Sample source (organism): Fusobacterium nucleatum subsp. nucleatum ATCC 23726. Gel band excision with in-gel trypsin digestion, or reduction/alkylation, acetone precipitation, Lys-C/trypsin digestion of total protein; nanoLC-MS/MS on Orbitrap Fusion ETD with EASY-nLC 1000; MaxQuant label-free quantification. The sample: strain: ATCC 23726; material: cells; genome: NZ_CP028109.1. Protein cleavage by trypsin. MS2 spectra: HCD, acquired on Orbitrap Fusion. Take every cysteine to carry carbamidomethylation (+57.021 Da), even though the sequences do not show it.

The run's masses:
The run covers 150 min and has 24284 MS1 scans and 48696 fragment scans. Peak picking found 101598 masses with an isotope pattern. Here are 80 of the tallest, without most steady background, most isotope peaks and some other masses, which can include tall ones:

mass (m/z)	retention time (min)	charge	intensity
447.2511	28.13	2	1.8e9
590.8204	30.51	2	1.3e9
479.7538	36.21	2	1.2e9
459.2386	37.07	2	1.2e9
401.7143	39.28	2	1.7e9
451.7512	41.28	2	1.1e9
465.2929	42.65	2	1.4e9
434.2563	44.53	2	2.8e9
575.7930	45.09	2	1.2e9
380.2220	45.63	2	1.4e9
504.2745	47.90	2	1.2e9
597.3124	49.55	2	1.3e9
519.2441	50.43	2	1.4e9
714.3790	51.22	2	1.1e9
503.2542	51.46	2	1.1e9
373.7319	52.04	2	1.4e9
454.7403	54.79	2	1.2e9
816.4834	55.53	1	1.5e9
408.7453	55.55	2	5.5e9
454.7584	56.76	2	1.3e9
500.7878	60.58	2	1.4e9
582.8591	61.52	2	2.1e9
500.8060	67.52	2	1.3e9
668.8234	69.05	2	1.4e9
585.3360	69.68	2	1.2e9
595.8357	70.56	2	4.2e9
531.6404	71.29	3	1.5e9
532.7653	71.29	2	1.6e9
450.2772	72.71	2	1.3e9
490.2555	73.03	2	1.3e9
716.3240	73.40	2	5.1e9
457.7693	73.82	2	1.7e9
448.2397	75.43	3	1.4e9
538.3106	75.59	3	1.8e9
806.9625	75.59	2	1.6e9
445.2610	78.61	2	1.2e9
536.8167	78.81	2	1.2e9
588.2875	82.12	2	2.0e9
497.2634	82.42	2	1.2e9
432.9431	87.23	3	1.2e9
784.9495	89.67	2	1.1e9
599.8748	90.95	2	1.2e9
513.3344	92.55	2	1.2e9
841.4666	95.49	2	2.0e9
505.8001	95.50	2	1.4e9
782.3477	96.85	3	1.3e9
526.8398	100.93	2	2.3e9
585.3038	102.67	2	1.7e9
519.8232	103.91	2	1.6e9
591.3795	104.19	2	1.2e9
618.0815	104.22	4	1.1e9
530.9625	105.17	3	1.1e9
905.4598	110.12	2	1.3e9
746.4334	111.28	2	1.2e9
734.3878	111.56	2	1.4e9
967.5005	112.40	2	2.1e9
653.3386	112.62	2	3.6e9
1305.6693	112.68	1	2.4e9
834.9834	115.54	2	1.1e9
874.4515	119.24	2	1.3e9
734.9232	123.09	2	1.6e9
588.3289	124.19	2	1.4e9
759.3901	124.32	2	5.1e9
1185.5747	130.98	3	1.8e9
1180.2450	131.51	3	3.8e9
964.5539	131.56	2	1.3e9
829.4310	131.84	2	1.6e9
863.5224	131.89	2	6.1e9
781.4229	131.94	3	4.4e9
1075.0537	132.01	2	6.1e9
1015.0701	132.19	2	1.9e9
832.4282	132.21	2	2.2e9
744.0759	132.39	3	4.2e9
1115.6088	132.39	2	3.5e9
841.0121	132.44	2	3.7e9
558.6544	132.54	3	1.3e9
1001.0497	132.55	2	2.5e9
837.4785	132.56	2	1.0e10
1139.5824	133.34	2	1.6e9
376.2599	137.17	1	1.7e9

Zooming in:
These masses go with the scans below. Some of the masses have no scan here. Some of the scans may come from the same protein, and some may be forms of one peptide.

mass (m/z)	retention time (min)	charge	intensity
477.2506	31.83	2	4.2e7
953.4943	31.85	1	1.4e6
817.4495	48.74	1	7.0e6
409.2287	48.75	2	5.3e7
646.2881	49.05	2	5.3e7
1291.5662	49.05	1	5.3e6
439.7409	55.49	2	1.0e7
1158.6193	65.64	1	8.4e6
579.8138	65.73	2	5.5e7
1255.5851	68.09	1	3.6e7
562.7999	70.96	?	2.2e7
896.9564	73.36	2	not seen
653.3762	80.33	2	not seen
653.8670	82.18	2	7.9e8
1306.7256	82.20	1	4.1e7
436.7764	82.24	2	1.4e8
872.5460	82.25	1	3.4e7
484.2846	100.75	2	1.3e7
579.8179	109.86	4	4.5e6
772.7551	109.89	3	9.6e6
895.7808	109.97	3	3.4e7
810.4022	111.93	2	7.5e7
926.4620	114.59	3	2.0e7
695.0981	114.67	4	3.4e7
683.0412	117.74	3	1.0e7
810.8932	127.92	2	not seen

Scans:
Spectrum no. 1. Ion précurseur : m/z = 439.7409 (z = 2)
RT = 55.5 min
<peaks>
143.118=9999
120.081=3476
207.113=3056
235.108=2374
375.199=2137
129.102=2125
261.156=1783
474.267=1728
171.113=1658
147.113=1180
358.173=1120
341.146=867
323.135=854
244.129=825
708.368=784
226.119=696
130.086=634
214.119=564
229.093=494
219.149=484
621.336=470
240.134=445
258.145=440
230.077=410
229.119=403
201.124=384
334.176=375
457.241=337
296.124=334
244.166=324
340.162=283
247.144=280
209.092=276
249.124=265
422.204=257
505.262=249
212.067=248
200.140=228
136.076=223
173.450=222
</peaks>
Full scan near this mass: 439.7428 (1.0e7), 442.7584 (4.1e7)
Peak assignments: 147.113 is y1+, 261.156 is y2+, 375.199 is y3+, 474.267 is y4+, 621.336 is y5+, 708.368 is y6+, 171.113 is b2+, 258.145 is b3+, 129.102 is y1-H2O+, 130.086 is y1-NH3+, 244.129 is y2-NH3+, 358.173 is y3-NH3+, 457.241 is y4-NH3+, 240.134 is b3-H2O+, 143.118 is a2+, 201.124 is LS internal, 207.113 is SF-CO internal, 214.119 is VN internal, 219.149 is FV-CO internal, 229.093 is NN internal, 235.108 is SF internal, 247.144 is FV internal, 334.176 is SFV internal, 120.081 is Imm-F
Assignment: GLSFVNNK (confidence 0.99)

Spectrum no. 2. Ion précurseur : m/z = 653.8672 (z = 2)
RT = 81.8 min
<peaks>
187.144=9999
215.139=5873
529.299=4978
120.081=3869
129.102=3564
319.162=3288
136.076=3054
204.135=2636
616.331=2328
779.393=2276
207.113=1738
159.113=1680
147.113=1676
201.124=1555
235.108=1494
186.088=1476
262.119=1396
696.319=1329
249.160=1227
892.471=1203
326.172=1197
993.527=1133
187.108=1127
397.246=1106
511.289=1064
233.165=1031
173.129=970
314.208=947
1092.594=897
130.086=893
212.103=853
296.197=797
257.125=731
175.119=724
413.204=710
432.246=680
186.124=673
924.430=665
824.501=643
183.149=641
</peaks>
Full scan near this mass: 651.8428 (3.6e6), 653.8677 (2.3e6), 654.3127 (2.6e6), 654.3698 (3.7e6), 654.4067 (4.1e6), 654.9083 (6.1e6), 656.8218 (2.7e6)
Peak assignments: 147.113 is y1+, 204.135 is y2+, 319.162 is y3+, 432.246 is y4+, 529.299 is y5+, 616.331 is y6+, 779.393 is y7+, 892.471 is y8+, 993.527 is y9+, 1092.594 is y10+, 215.139 is b2+, 314.208 is b3+, 129.102 is y1-H2O+, 130.086 is y1-NH3+, 186.124 is y2-H2O+, 187.108 is y2-NH3+, 296.197 is b3-H2O+, 397.246 is b4-H2O+, 187.144 is a2+, 173.129 is VT-CO internal, 201.124 is VT internal, 326.172 is PIN[Deamidated] internal, 413.204 is SPIN[Deamidated] internal, 136.076 is Imm-Y
Assignment: TIVTIYSPIN[Deamidated]GK (confidence 0.99)

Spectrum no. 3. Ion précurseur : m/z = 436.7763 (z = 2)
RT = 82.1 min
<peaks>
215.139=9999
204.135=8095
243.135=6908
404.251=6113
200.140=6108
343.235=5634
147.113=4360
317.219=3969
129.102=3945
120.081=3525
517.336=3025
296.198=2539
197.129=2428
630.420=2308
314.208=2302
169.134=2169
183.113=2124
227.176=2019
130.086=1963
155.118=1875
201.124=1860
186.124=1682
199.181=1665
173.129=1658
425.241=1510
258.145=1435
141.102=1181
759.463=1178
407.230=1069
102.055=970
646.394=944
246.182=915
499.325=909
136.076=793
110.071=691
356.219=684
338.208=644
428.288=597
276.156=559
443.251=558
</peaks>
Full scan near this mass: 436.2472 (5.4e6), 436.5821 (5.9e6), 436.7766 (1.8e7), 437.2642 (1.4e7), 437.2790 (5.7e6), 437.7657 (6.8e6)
Peak assignments: 147.113 is y1+, 204.135 is y2+, 317.219 is y3+, 404.251 is y4+, 517.336 is y5+, 630.420 is y6+, 759.463 is y7+, 243.135 is b2+, 356.219 is b3+, 129.102 is y1-H2O+, 130.086 is y1-NH3+, 186.124 is y2-H2O+, 499.325 is y5-H2O+, 338.208 is b3-H2O+, 215.139 is a2+, 173.129 is LS-CO internal, 183.113 is LS-H2O internal, 199.181 is IL-CO internal, 201.124 is LS internal, 227.176 is IL internal, 258.145 is SLG internal, 296.198 is ILS-H2O internal, 314.208 is ILS internal, 443.251 is EILS internal, 102.055 is Imm-E
Assignment: IEILSLGK (confidence 0.99)

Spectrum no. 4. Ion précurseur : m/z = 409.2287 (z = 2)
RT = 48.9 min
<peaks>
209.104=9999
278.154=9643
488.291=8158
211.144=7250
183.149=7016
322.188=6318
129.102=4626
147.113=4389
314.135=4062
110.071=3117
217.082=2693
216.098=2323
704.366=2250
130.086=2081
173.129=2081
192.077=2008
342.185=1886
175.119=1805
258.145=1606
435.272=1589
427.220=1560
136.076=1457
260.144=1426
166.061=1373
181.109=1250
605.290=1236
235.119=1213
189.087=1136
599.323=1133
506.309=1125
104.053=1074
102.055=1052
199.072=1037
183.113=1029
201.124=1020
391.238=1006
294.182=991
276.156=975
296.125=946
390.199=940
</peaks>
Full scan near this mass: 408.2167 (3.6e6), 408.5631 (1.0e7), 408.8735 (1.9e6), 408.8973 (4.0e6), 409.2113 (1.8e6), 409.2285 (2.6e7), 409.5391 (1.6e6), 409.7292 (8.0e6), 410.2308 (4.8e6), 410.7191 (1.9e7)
Peak assignments: 147.113 is y1+, 278.154 is y2+, 391.238 is y3+, 488.291 is y4+, 704.366 is y6+, 201.124 is b2+, 427.220 is b4+, 129.102 is y1-H2O+, 130.086 is y1-NH3+, 260.144 is y2-H2O+, 599.323 is y5-H2O+, 183.113 is b2-H2O+, 173.129 is a2+, 296.125 is SEP-H2O internal, 314.135 is SEP internal, 342.185 is PIM internal, 102.055 is Imm-E, 104.053 is Imm-M
Assignment: ISEPIMK (confidence 0.99)

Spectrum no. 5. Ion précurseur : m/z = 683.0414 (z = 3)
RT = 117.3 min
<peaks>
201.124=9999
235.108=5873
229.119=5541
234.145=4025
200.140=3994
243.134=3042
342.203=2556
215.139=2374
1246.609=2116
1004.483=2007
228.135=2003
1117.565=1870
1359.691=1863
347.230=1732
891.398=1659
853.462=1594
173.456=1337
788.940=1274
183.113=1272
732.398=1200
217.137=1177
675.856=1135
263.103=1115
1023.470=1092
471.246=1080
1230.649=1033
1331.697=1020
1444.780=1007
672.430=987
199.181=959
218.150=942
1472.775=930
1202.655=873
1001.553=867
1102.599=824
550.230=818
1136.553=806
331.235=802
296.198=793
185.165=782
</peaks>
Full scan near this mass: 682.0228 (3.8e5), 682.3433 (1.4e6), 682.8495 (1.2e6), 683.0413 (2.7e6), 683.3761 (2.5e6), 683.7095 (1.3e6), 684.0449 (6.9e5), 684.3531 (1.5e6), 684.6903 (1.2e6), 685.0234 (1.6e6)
Peak assignments: 234.145 is y2+, 347.230 is y3+, 675.856 is y12++, 732.398 is y13++, 788.940 is y14++, 853.462 is y15++, 229.119 is b2+, 342.203 is b3+, 471.246 is b4+, 215.139 is y4-NH3++, 201.124 is a2+, 235.108 is FS internal, 243.134 is IE internal
Assignment: DLIEIIGERDFSVNVISK (confidence 0.45) / DLIEIIGDRDFSVNIISK (confidence 0.45)
Probable co-eluting peptide: DFTDDVIEVIAK/2 at m/z 682.85, with 218.150 is y2+, 263.103 is b2+, 331.235 is y3+, 672.430 is y6+, 1001.553 is y9+, 1102.599 is y10+

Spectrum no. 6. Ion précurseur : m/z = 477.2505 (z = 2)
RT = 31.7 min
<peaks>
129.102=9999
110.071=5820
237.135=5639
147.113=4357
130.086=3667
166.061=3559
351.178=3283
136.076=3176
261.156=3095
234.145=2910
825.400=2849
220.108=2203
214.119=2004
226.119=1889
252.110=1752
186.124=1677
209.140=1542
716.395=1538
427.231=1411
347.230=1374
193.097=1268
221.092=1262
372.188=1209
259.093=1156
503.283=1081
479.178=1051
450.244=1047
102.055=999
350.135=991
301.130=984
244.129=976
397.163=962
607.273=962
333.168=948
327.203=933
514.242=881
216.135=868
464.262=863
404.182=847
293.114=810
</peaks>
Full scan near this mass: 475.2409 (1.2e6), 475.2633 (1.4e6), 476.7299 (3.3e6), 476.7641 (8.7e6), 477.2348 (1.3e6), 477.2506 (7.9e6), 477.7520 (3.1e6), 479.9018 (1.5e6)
Peak assignments: 147.113 is y1+, 234.145 is y2+, 347.230 is y3+, 825.400 is y7+, 186.124 is b2+, 607.273 is b5+, 129.102 is y1-H2O+, 130.086 is y1-NH3+, 216.135 is y2-H2O+, 350.135 is GYE internal, 479.178 is GYEE internal, 102.055 is Imm-E, 136.076 is Imm-Y
Assignment: KGYEELSK (confidence 0.99)
Probable co-eluting peptide: VHNVLENK/2 at m/z 476.76, with 237.135 is b2+, 261.156 is y2+, 351.178 is b3+, 450.244 is b4+, 503.283 is y4+, 716.395 is y6+

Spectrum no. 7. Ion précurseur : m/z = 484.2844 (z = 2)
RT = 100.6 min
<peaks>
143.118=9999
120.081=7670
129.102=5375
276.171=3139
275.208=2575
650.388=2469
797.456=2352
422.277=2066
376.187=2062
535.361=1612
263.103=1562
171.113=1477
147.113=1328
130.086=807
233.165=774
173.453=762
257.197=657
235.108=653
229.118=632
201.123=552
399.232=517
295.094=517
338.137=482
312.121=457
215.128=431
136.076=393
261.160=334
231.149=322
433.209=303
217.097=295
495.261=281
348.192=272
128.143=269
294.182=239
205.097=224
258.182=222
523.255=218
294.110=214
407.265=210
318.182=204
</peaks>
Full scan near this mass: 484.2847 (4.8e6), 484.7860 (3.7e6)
Peak assignments: 147.113 is y1+, 275.208 is y2+, 422.277 is y3+, 535.361 is y4+, 650.388 is y5+, 797.456 is y6+, 399.232 is y6++, 171.113 is b2+, 318.182 is b3+, 433.209 is b4+, 129.102 is y1-H2O+, 130.086 is y1-NH3+, 257.197 is y2-H2O+, 258.182 is y2-NH3+, 143.118 is a2+, 201.123 is DI-CO internal, 229.118 is DI internal, 233.165 is LF-CO internal, 235.108 is FD-CO internal, 261.160 is LF internal, 263.103 is FD internal, 276.171 is FK internal, 376.187 is LFD internal, 523.255 is FDIF internal, 120.081 is Imm-F
Assignment: GLFDIFKK (confidence 0.98)

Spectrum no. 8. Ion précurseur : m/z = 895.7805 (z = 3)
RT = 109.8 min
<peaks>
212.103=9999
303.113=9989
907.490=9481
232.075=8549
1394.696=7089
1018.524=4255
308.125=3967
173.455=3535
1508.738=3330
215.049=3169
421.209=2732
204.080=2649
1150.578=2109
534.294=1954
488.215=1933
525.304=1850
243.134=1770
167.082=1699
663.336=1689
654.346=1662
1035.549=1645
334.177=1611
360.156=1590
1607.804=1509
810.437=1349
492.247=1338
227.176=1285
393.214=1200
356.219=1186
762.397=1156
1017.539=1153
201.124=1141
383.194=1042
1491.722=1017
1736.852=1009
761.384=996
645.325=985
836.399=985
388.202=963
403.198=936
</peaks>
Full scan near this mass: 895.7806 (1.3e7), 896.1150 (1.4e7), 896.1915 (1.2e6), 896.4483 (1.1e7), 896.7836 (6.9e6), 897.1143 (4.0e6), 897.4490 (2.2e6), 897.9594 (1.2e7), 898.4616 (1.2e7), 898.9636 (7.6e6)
Peak assignments: 525.304 is y4+, 654.346 is y5+, 810.437 is y7+, 907.490 is y8+, 1035.549 is y9+, 1150.578 is y10+, 1394.696 is y12+, 1508.738 is y13+, 1607.804 is y14+, 1736.852 is y15+, 232.075 is b2+, 303.113 is b3+, 836.399 is b8+, 1017.539 is y9-H2O+, 1018.524 is y9-NH3+, 1491.722 is y13-NH3+, 204.080 is a2+, 201.124 is IS internal, 212.103 is NP internal, 227.176 is LL internal, 243.134 is LE internal, 308.125 is SGY internal, 334.177 is GYL internal, 356.219 is LLE internal, 360.156 is PFD internal, 383.194 is PGVE internal, 421.209 is ISGY internal, 488.215 is PFDQ internal
Assignment: ACAISGYLLEVNPFDQPGVESYKK (confidence 0.99)

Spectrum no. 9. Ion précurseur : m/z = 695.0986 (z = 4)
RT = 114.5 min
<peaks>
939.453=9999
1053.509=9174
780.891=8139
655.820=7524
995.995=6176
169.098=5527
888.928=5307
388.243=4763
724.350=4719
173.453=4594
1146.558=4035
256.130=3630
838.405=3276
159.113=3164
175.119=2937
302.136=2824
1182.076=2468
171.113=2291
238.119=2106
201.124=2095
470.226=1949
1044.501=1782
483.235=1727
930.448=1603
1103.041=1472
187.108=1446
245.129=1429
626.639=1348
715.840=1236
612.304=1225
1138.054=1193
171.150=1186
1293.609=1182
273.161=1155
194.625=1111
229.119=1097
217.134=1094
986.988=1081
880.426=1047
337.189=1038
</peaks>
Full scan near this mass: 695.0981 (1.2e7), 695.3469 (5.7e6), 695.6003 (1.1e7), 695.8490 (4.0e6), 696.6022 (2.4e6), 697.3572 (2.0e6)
Peak assignments: 175.119 is y1+, 388.243 is y3+, 194.625 is y3++, 612.304 is y10++, 655.820 is y11++, 724.350 is y12++, 483.235 is y12+++, 780.891 is y13++, 838.405 is y14++, 888.928 is y15++, 939.453 is y16++, 626.639 is y16+++, 995.995 is y17++, 1053.509 is y18++, 1103.041 is y19++, 1146.558 is y20++, 1182.076 is y21++, 171.113 is b2+, 1138.054 is b21++, 1293.609 is y11-NH3+, 715.840 is y12-NH3++, 930.448 is y16-H2O++, 986.988 is y17-H2O++, 1044.501 is y18-H2O++, 159.113 is SV-CO internal, 169.098 is PA internal, 187.108 is SV internal, 201.124 is DL-CO internal, 217.134 is FP-CO internal, 229.119 is DL internal, 238.119 is PAS-H2O internal, 245.129 is FP internal, 256.130 is PAS internal, 302.136 is SVD internal, 470.226 is PASVD internal
Assignment: GIFPASVDLTTDLHSMGQYIQDGRR (confidence 0.99)

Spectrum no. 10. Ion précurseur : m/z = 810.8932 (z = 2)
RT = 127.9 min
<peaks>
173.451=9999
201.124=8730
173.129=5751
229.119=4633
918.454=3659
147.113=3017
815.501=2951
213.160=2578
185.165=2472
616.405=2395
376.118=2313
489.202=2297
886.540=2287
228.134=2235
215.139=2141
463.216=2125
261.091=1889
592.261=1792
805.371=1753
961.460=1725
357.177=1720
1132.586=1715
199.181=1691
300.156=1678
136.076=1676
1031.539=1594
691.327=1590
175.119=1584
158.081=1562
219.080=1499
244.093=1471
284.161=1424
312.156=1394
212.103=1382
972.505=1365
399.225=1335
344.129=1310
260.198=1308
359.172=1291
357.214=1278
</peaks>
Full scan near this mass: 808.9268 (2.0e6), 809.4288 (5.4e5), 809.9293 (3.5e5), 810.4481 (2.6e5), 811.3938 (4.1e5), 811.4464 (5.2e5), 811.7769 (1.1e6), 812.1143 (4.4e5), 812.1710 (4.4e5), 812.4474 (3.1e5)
Peak assignments: 147.113 is y1+, 463.216 is y4+, 592.261 is y5+, 691.327 is y6+, 805.371 is y7+, 918.454 is y8+, 1031.539 is y9+, 1132.586 is y10+, 229.119 is b2+, 489.202 is b4+, 201.124 is a2+
Assignment: N[Deamidated]LMETILNVENSDK (confidence 0.90)

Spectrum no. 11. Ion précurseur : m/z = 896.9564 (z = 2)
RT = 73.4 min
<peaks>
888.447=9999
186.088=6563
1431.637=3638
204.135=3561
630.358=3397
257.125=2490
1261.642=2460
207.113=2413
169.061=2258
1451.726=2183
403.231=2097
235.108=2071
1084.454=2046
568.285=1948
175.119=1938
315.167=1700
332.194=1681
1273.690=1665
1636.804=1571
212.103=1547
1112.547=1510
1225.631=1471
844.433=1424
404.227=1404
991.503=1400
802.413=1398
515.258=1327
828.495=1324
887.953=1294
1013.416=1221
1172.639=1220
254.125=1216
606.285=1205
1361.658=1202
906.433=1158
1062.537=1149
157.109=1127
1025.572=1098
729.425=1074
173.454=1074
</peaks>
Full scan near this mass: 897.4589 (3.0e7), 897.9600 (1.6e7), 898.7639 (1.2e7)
Peak assignments: 175.119 is y1+, 802.413 is y8+, 1112.547 is y10+, 1225.631 is y11+, 1451.726 is y13+, 1636.804 is y15+, 568.285 is b5+, 844.433 is b7+, 991.503 is b8+, 1062.537 is b9+, 1361.658 is b12+, 157.109 is y1-H2O+, 254.125 is b2-NH3+, 887.953 is p-H2O++, 888.447 is p-NH3++, 257.125 is AGQ internal, 315.167 is NIS internal
Assignment: RNAPEIYFAGQNISGR (confidence 0.50) / RNAPEIYFAGQNLSGR (confidence 0.50)

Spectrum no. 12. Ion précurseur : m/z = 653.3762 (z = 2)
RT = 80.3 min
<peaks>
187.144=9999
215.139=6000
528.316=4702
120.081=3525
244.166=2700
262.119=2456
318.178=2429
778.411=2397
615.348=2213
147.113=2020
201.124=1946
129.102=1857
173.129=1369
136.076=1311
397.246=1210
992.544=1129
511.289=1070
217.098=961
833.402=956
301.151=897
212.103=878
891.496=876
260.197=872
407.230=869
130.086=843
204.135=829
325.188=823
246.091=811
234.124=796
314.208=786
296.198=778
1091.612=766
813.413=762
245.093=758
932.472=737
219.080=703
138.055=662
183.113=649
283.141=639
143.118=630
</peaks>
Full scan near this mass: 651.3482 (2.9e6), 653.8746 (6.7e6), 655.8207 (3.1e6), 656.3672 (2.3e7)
Compared with scan 2, this peptide measures about 0.98 Da lighter. Shared peaks include scan 2's b2+, b3+, y1+ and y2+. Moved by the same mass: that scan's y3+ to 318.178, y5+ to 528.316, y6+ to 615.348, y7+ to 778.411, y8+ to 891.496.
Peak assignments: 147.113 is y1+, 204.135 is y2+, 318.178 is y3+, 528.316 is y5+, 615.348 is y6+, 778.411 is y7+, 891.496 is y8+, 992.544 is y9+, 1091.612 is y10+, 215.139 is b2+, 314.208 is b3+, 129.102 is y1-H2O+, 130.086 is y1-NH3+, 301.151 is y3-NH3+, 511.289 is y5-NH3+, 296.198 is b3-H2O+, 397.246 is b4-H2O+, 187.144 is a2+, 173.129 is VT-CO internal, 183.113 is VT-H2O internal, 201.124 is VT internal, 325.188 is PIN internal, 136.076 is Imm-Y
Assignment: TIVTIYSPINGK (confidence 0.99)

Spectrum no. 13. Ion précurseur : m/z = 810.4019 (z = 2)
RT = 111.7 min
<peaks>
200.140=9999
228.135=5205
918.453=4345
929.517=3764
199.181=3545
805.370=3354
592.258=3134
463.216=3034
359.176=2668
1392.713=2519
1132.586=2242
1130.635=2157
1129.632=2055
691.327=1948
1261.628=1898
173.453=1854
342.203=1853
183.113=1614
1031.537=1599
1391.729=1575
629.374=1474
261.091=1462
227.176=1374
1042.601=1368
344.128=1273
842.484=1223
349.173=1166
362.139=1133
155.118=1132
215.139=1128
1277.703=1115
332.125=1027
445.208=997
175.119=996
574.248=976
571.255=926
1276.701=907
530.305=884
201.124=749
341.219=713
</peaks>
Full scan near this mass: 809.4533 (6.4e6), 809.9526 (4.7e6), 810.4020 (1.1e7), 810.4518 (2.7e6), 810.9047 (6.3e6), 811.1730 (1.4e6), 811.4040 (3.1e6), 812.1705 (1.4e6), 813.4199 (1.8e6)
Against scan 10, the neutral mass is about 0.98 Da lighter. The peaks in common include scan 10's y4+, y5+, y6+, y7+, y8+, y9+ and y10+. Shifted by that mass: that scan's b2+ to 228.135.
Peak assignments: 349.173 is y3+, 463.216 is y4+, 592.258 is y5+, 691.327 is y6+, 805.370 is y7+, 918.453 is y8+, 1031.537 is y9+, 1132.586 is y10+, 1261.628 is y11+, 228.135 is b2+, 359.176 is b3+, 445.208 is y4-H2O+, 574.248 is y5-H2O+, 571.255 is b5-H2O+, 200.140 is a2+, 215.139 is TI internal, 261.091 is ME internal, 341.219 is ILN internal, 344.128 is MET-H2O internal, 362.139 is MET internal
Assignment: NLMETILNVENSDK (confidence 0.99)
Probable co-eluting peptide: IIDFSLSNVVNAGIR/2 at m/z 809.46, with 175.119 is y1+, 227.176 is b2+, 342.203 is b3+, 530.305 is y5+, 629.374 is y6+, 842.484 is y8+, 929.517 is y9+, 1042.601 is y10+, 1129.632 is y11+, 1276.701 is y12+, 1391.729 is y13+

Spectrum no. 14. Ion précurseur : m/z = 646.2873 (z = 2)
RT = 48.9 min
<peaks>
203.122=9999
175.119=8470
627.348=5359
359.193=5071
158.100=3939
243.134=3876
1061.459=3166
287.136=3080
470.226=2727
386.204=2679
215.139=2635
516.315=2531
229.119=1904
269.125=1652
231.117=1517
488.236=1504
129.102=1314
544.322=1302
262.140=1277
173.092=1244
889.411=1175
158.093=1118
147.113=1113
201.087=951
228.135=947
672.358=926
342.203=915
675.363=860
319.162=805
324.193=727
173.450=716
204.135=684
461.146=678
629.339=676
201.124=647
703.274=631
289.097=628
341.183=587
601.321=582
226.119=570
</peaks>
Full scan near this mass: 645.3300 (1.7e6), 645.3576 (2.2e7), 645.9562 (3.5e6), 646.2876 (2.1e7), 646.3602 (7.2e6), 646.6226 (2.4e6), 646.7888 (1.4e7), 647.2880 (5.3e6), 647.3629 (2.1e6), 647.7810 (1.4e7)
Peak assignments: 147.113 is y1+, 262.140 is y2+, 359.193 is y3+, 488.236 is y4+, 601.321 is y5+, 672.358 is y6+, 889.411 is y8+, 1061.459 is y10+, 231.117 is b2+, 129.102 is y1-H2O+, 341.183 is y3-H2O+, 470.226 is y4-H2O+, 203.122 is a2+, 289.097 is GCA internal
Assignment: MVGDGCAIEPDK (confidence 0.99)

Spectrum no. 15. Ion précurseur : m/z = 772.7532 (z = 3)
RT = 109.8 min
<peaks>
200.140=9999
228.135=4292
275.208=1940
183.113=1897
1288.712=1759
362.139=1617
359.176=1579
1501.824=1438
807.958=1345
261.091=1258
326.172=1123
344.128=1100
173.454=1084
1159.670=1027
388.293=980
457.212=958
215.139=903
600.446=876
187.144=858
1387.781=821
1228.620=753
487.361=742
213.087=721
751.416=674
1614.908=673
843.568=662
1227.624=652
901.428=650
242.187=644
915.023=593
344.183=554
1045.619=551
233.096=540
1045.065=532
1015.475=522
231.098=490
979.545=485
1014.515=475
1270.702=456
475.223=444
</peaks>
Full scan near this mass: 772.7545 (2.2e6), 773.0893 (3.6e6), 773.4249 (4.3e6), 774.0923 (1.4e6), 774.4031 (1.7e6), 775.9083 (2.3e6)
Compared with scan 13, the neutral mass is about 696.45 Da heavier. The peaks in common include that scan's b2+ and b3+. Shifted by that mass: that scan's y3+ to 1045.619 (y9+ here), y4+ to 1159.670 (y10+ here), y5+ to 1288.712 (y11+ here), y6+ to 1387.781 (y12+ here), y7+ to 1501.824 (y13+ here).
Peak assignments: 275.208 is y2+, 388.293 is y3+, 487.361 is y4+, 600.446 is y5+, 843.568 is y7+, 1045.619 is y9+, 1159.670 is y10+, 1288.712 is y11+, 1387.781 is y12+, 1501.824 is y13+, 751.416 is y13++, 1614.908 is y14+, 807.958 is y14++, 915.023 is y16++, 979.545 is y17++, 1045.065 is y18++, 228.135 is b2+, 359.176 is b3+, 1270.702 is y11-H2O+, 200.140 is a2+, 187.144 is TI-CO internal, 213.087 is ET-H2O internal, 215.139 is TI internal, 231.098 is ET internal, 233.096 is ME-CO internal, 242.187 is IK internal, 261.091 is ME internal, 326.172 is ETI-H2O internal, 344.128 is MET-H2O internal, 344.183 is ETI internal, 362.139 is MET internal, 475.223 is LMET internal
Assignment: NLMETILNVENSDKDIVIKK (confidence 0.99)

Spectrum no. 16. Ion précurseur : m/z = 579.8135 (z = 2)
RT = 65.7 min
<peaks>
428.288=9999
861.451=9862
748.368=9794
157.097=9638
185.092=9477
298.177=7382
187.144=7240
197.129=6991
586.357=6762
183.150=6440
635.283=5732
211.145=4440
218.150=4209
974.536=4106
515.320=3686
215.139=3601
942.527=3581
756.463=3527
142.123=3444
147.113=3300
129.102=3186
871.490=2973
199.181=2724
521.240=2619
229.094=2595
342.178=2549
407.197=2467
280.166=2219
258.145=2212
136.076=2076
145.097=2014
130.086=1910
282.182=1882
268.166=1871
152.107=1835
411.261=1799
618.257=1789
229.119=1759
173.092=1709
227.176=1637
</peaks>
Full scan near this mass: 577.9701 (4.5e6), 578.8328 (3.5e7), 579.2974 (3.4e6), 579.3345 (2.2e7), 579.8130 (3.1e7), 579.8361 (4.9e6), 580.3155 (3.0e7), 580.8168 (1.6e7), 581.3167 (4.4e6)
Peak assignments: 147.113 is y1+, 407.197 is y3+, 521.240 is y4+, 635.283 is y5+, 748.368 is y6+, 861.451 is y7+, 974.536 is y8+, 185.092 is b2+, 298.177 is b3+, 411.261 is b4+, 129.102 is y1-H2O+, 130.086 is y1-NH3+, 258.145 is y2-H2O+, 618.257 is y5-NH3+, 280.166 is b3-H2O+, 157.097 is a2+, 183.150 is PI-CO internal, 199.181 is II-CO internal, 211.145 is PI internal, 227.176 is II internal, 229.094 is NN internal, 342.178 is INN internal
Assignment: SPIIINNMEK (confidence 0.99)
Probable co-eluting peptide: LTADGIASPIAK/2 at m/z 578.83, with 215.139 is b2+, 218.150 is y2+, 428.288 is y4+, 515.320 is y5+, 586.357 is y6+, 756.463 is y8+, 871.490 is y9+, 942.527 is y10+

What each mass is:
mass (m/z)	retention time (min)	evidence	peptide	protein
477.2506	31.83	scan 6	KGYEELSK	pgi
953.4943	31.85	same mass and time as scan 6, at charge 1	KGYEELSK	pgi
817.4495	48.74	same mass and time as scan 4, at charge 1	ISEPIMK	ptbA
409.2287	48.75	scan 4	ISEPIMK	ptbA
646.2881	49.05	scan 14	MVGDGCAIEPDK	ptbA
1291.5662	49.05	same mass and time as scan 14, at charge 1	MVGDGCAIEPDK	ptbA
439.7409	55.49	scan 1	GLSFVNNK	pgi
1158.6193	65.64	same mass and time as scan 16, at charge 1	SPIIINNMEK	ptbA
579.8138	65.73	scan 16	SPIIINNMEK	ptbA
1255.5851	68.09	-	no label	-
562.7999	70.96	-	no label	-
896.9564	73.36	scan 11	RNAPEIYFAGQNISGR (I or L uncertain)	pgi
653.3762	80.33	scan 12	TIVTIYSPINGK	ptbA
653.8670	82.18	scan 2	TIVTIYSPIN[Deamidated]GK	ptbA
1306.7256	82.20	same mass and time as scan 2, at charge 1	TIVTIYSPIN[Deamidated]GK	ptbA
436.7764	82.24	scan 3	IEILSLGK	ptbA
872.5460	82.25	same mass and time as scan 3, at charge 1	IEILSLGK	ptbA
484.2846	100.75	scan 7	GLFDIFKK	ptbA
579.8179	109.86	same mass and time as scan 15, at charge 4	NLMETILNVENSDKDIVIKK	pgi
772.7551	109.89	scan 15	NLMETILNVENSDKDIVIKK	pgi
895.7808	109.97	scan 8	ACAISGYLLEVNPFDQPGVESYKK	pgi
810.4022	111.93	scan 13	NLMETILNVENSDK	pgi
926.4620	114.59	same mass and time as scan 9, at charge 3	GIFPASVDLTTDLHSMGQYIQDGRR	pgi
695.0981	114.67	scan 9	GIFPASVDLTTDLHSMGQYIQDGRR	pgi
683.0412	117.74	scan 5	DLIEIIGERDFSVNVISK (only a guess)	-
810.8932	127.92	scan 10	N[Deamidated]LMETILNVENSDK	pgi

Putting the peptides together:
- Scans 1, 6, 8, 9, 10, 11, 13 and 15: 7 peptides of Glucose-6-phosphate isomerase (pgi, Q8RHH5). These scans cover residues 108-123, 296-340, 355-362, 401-424 and 433-440 of its 448 residues.
- Scans 2, 3, 4, 7, 12, 14 and 16: 6 peptides of PTS system, glucose subfamily, IIA component (ptbA, D5REF6). These scans cover residues 2-9, 13-24, 40-51, 130-139, 143-150 and 154-160 of its 164 residues.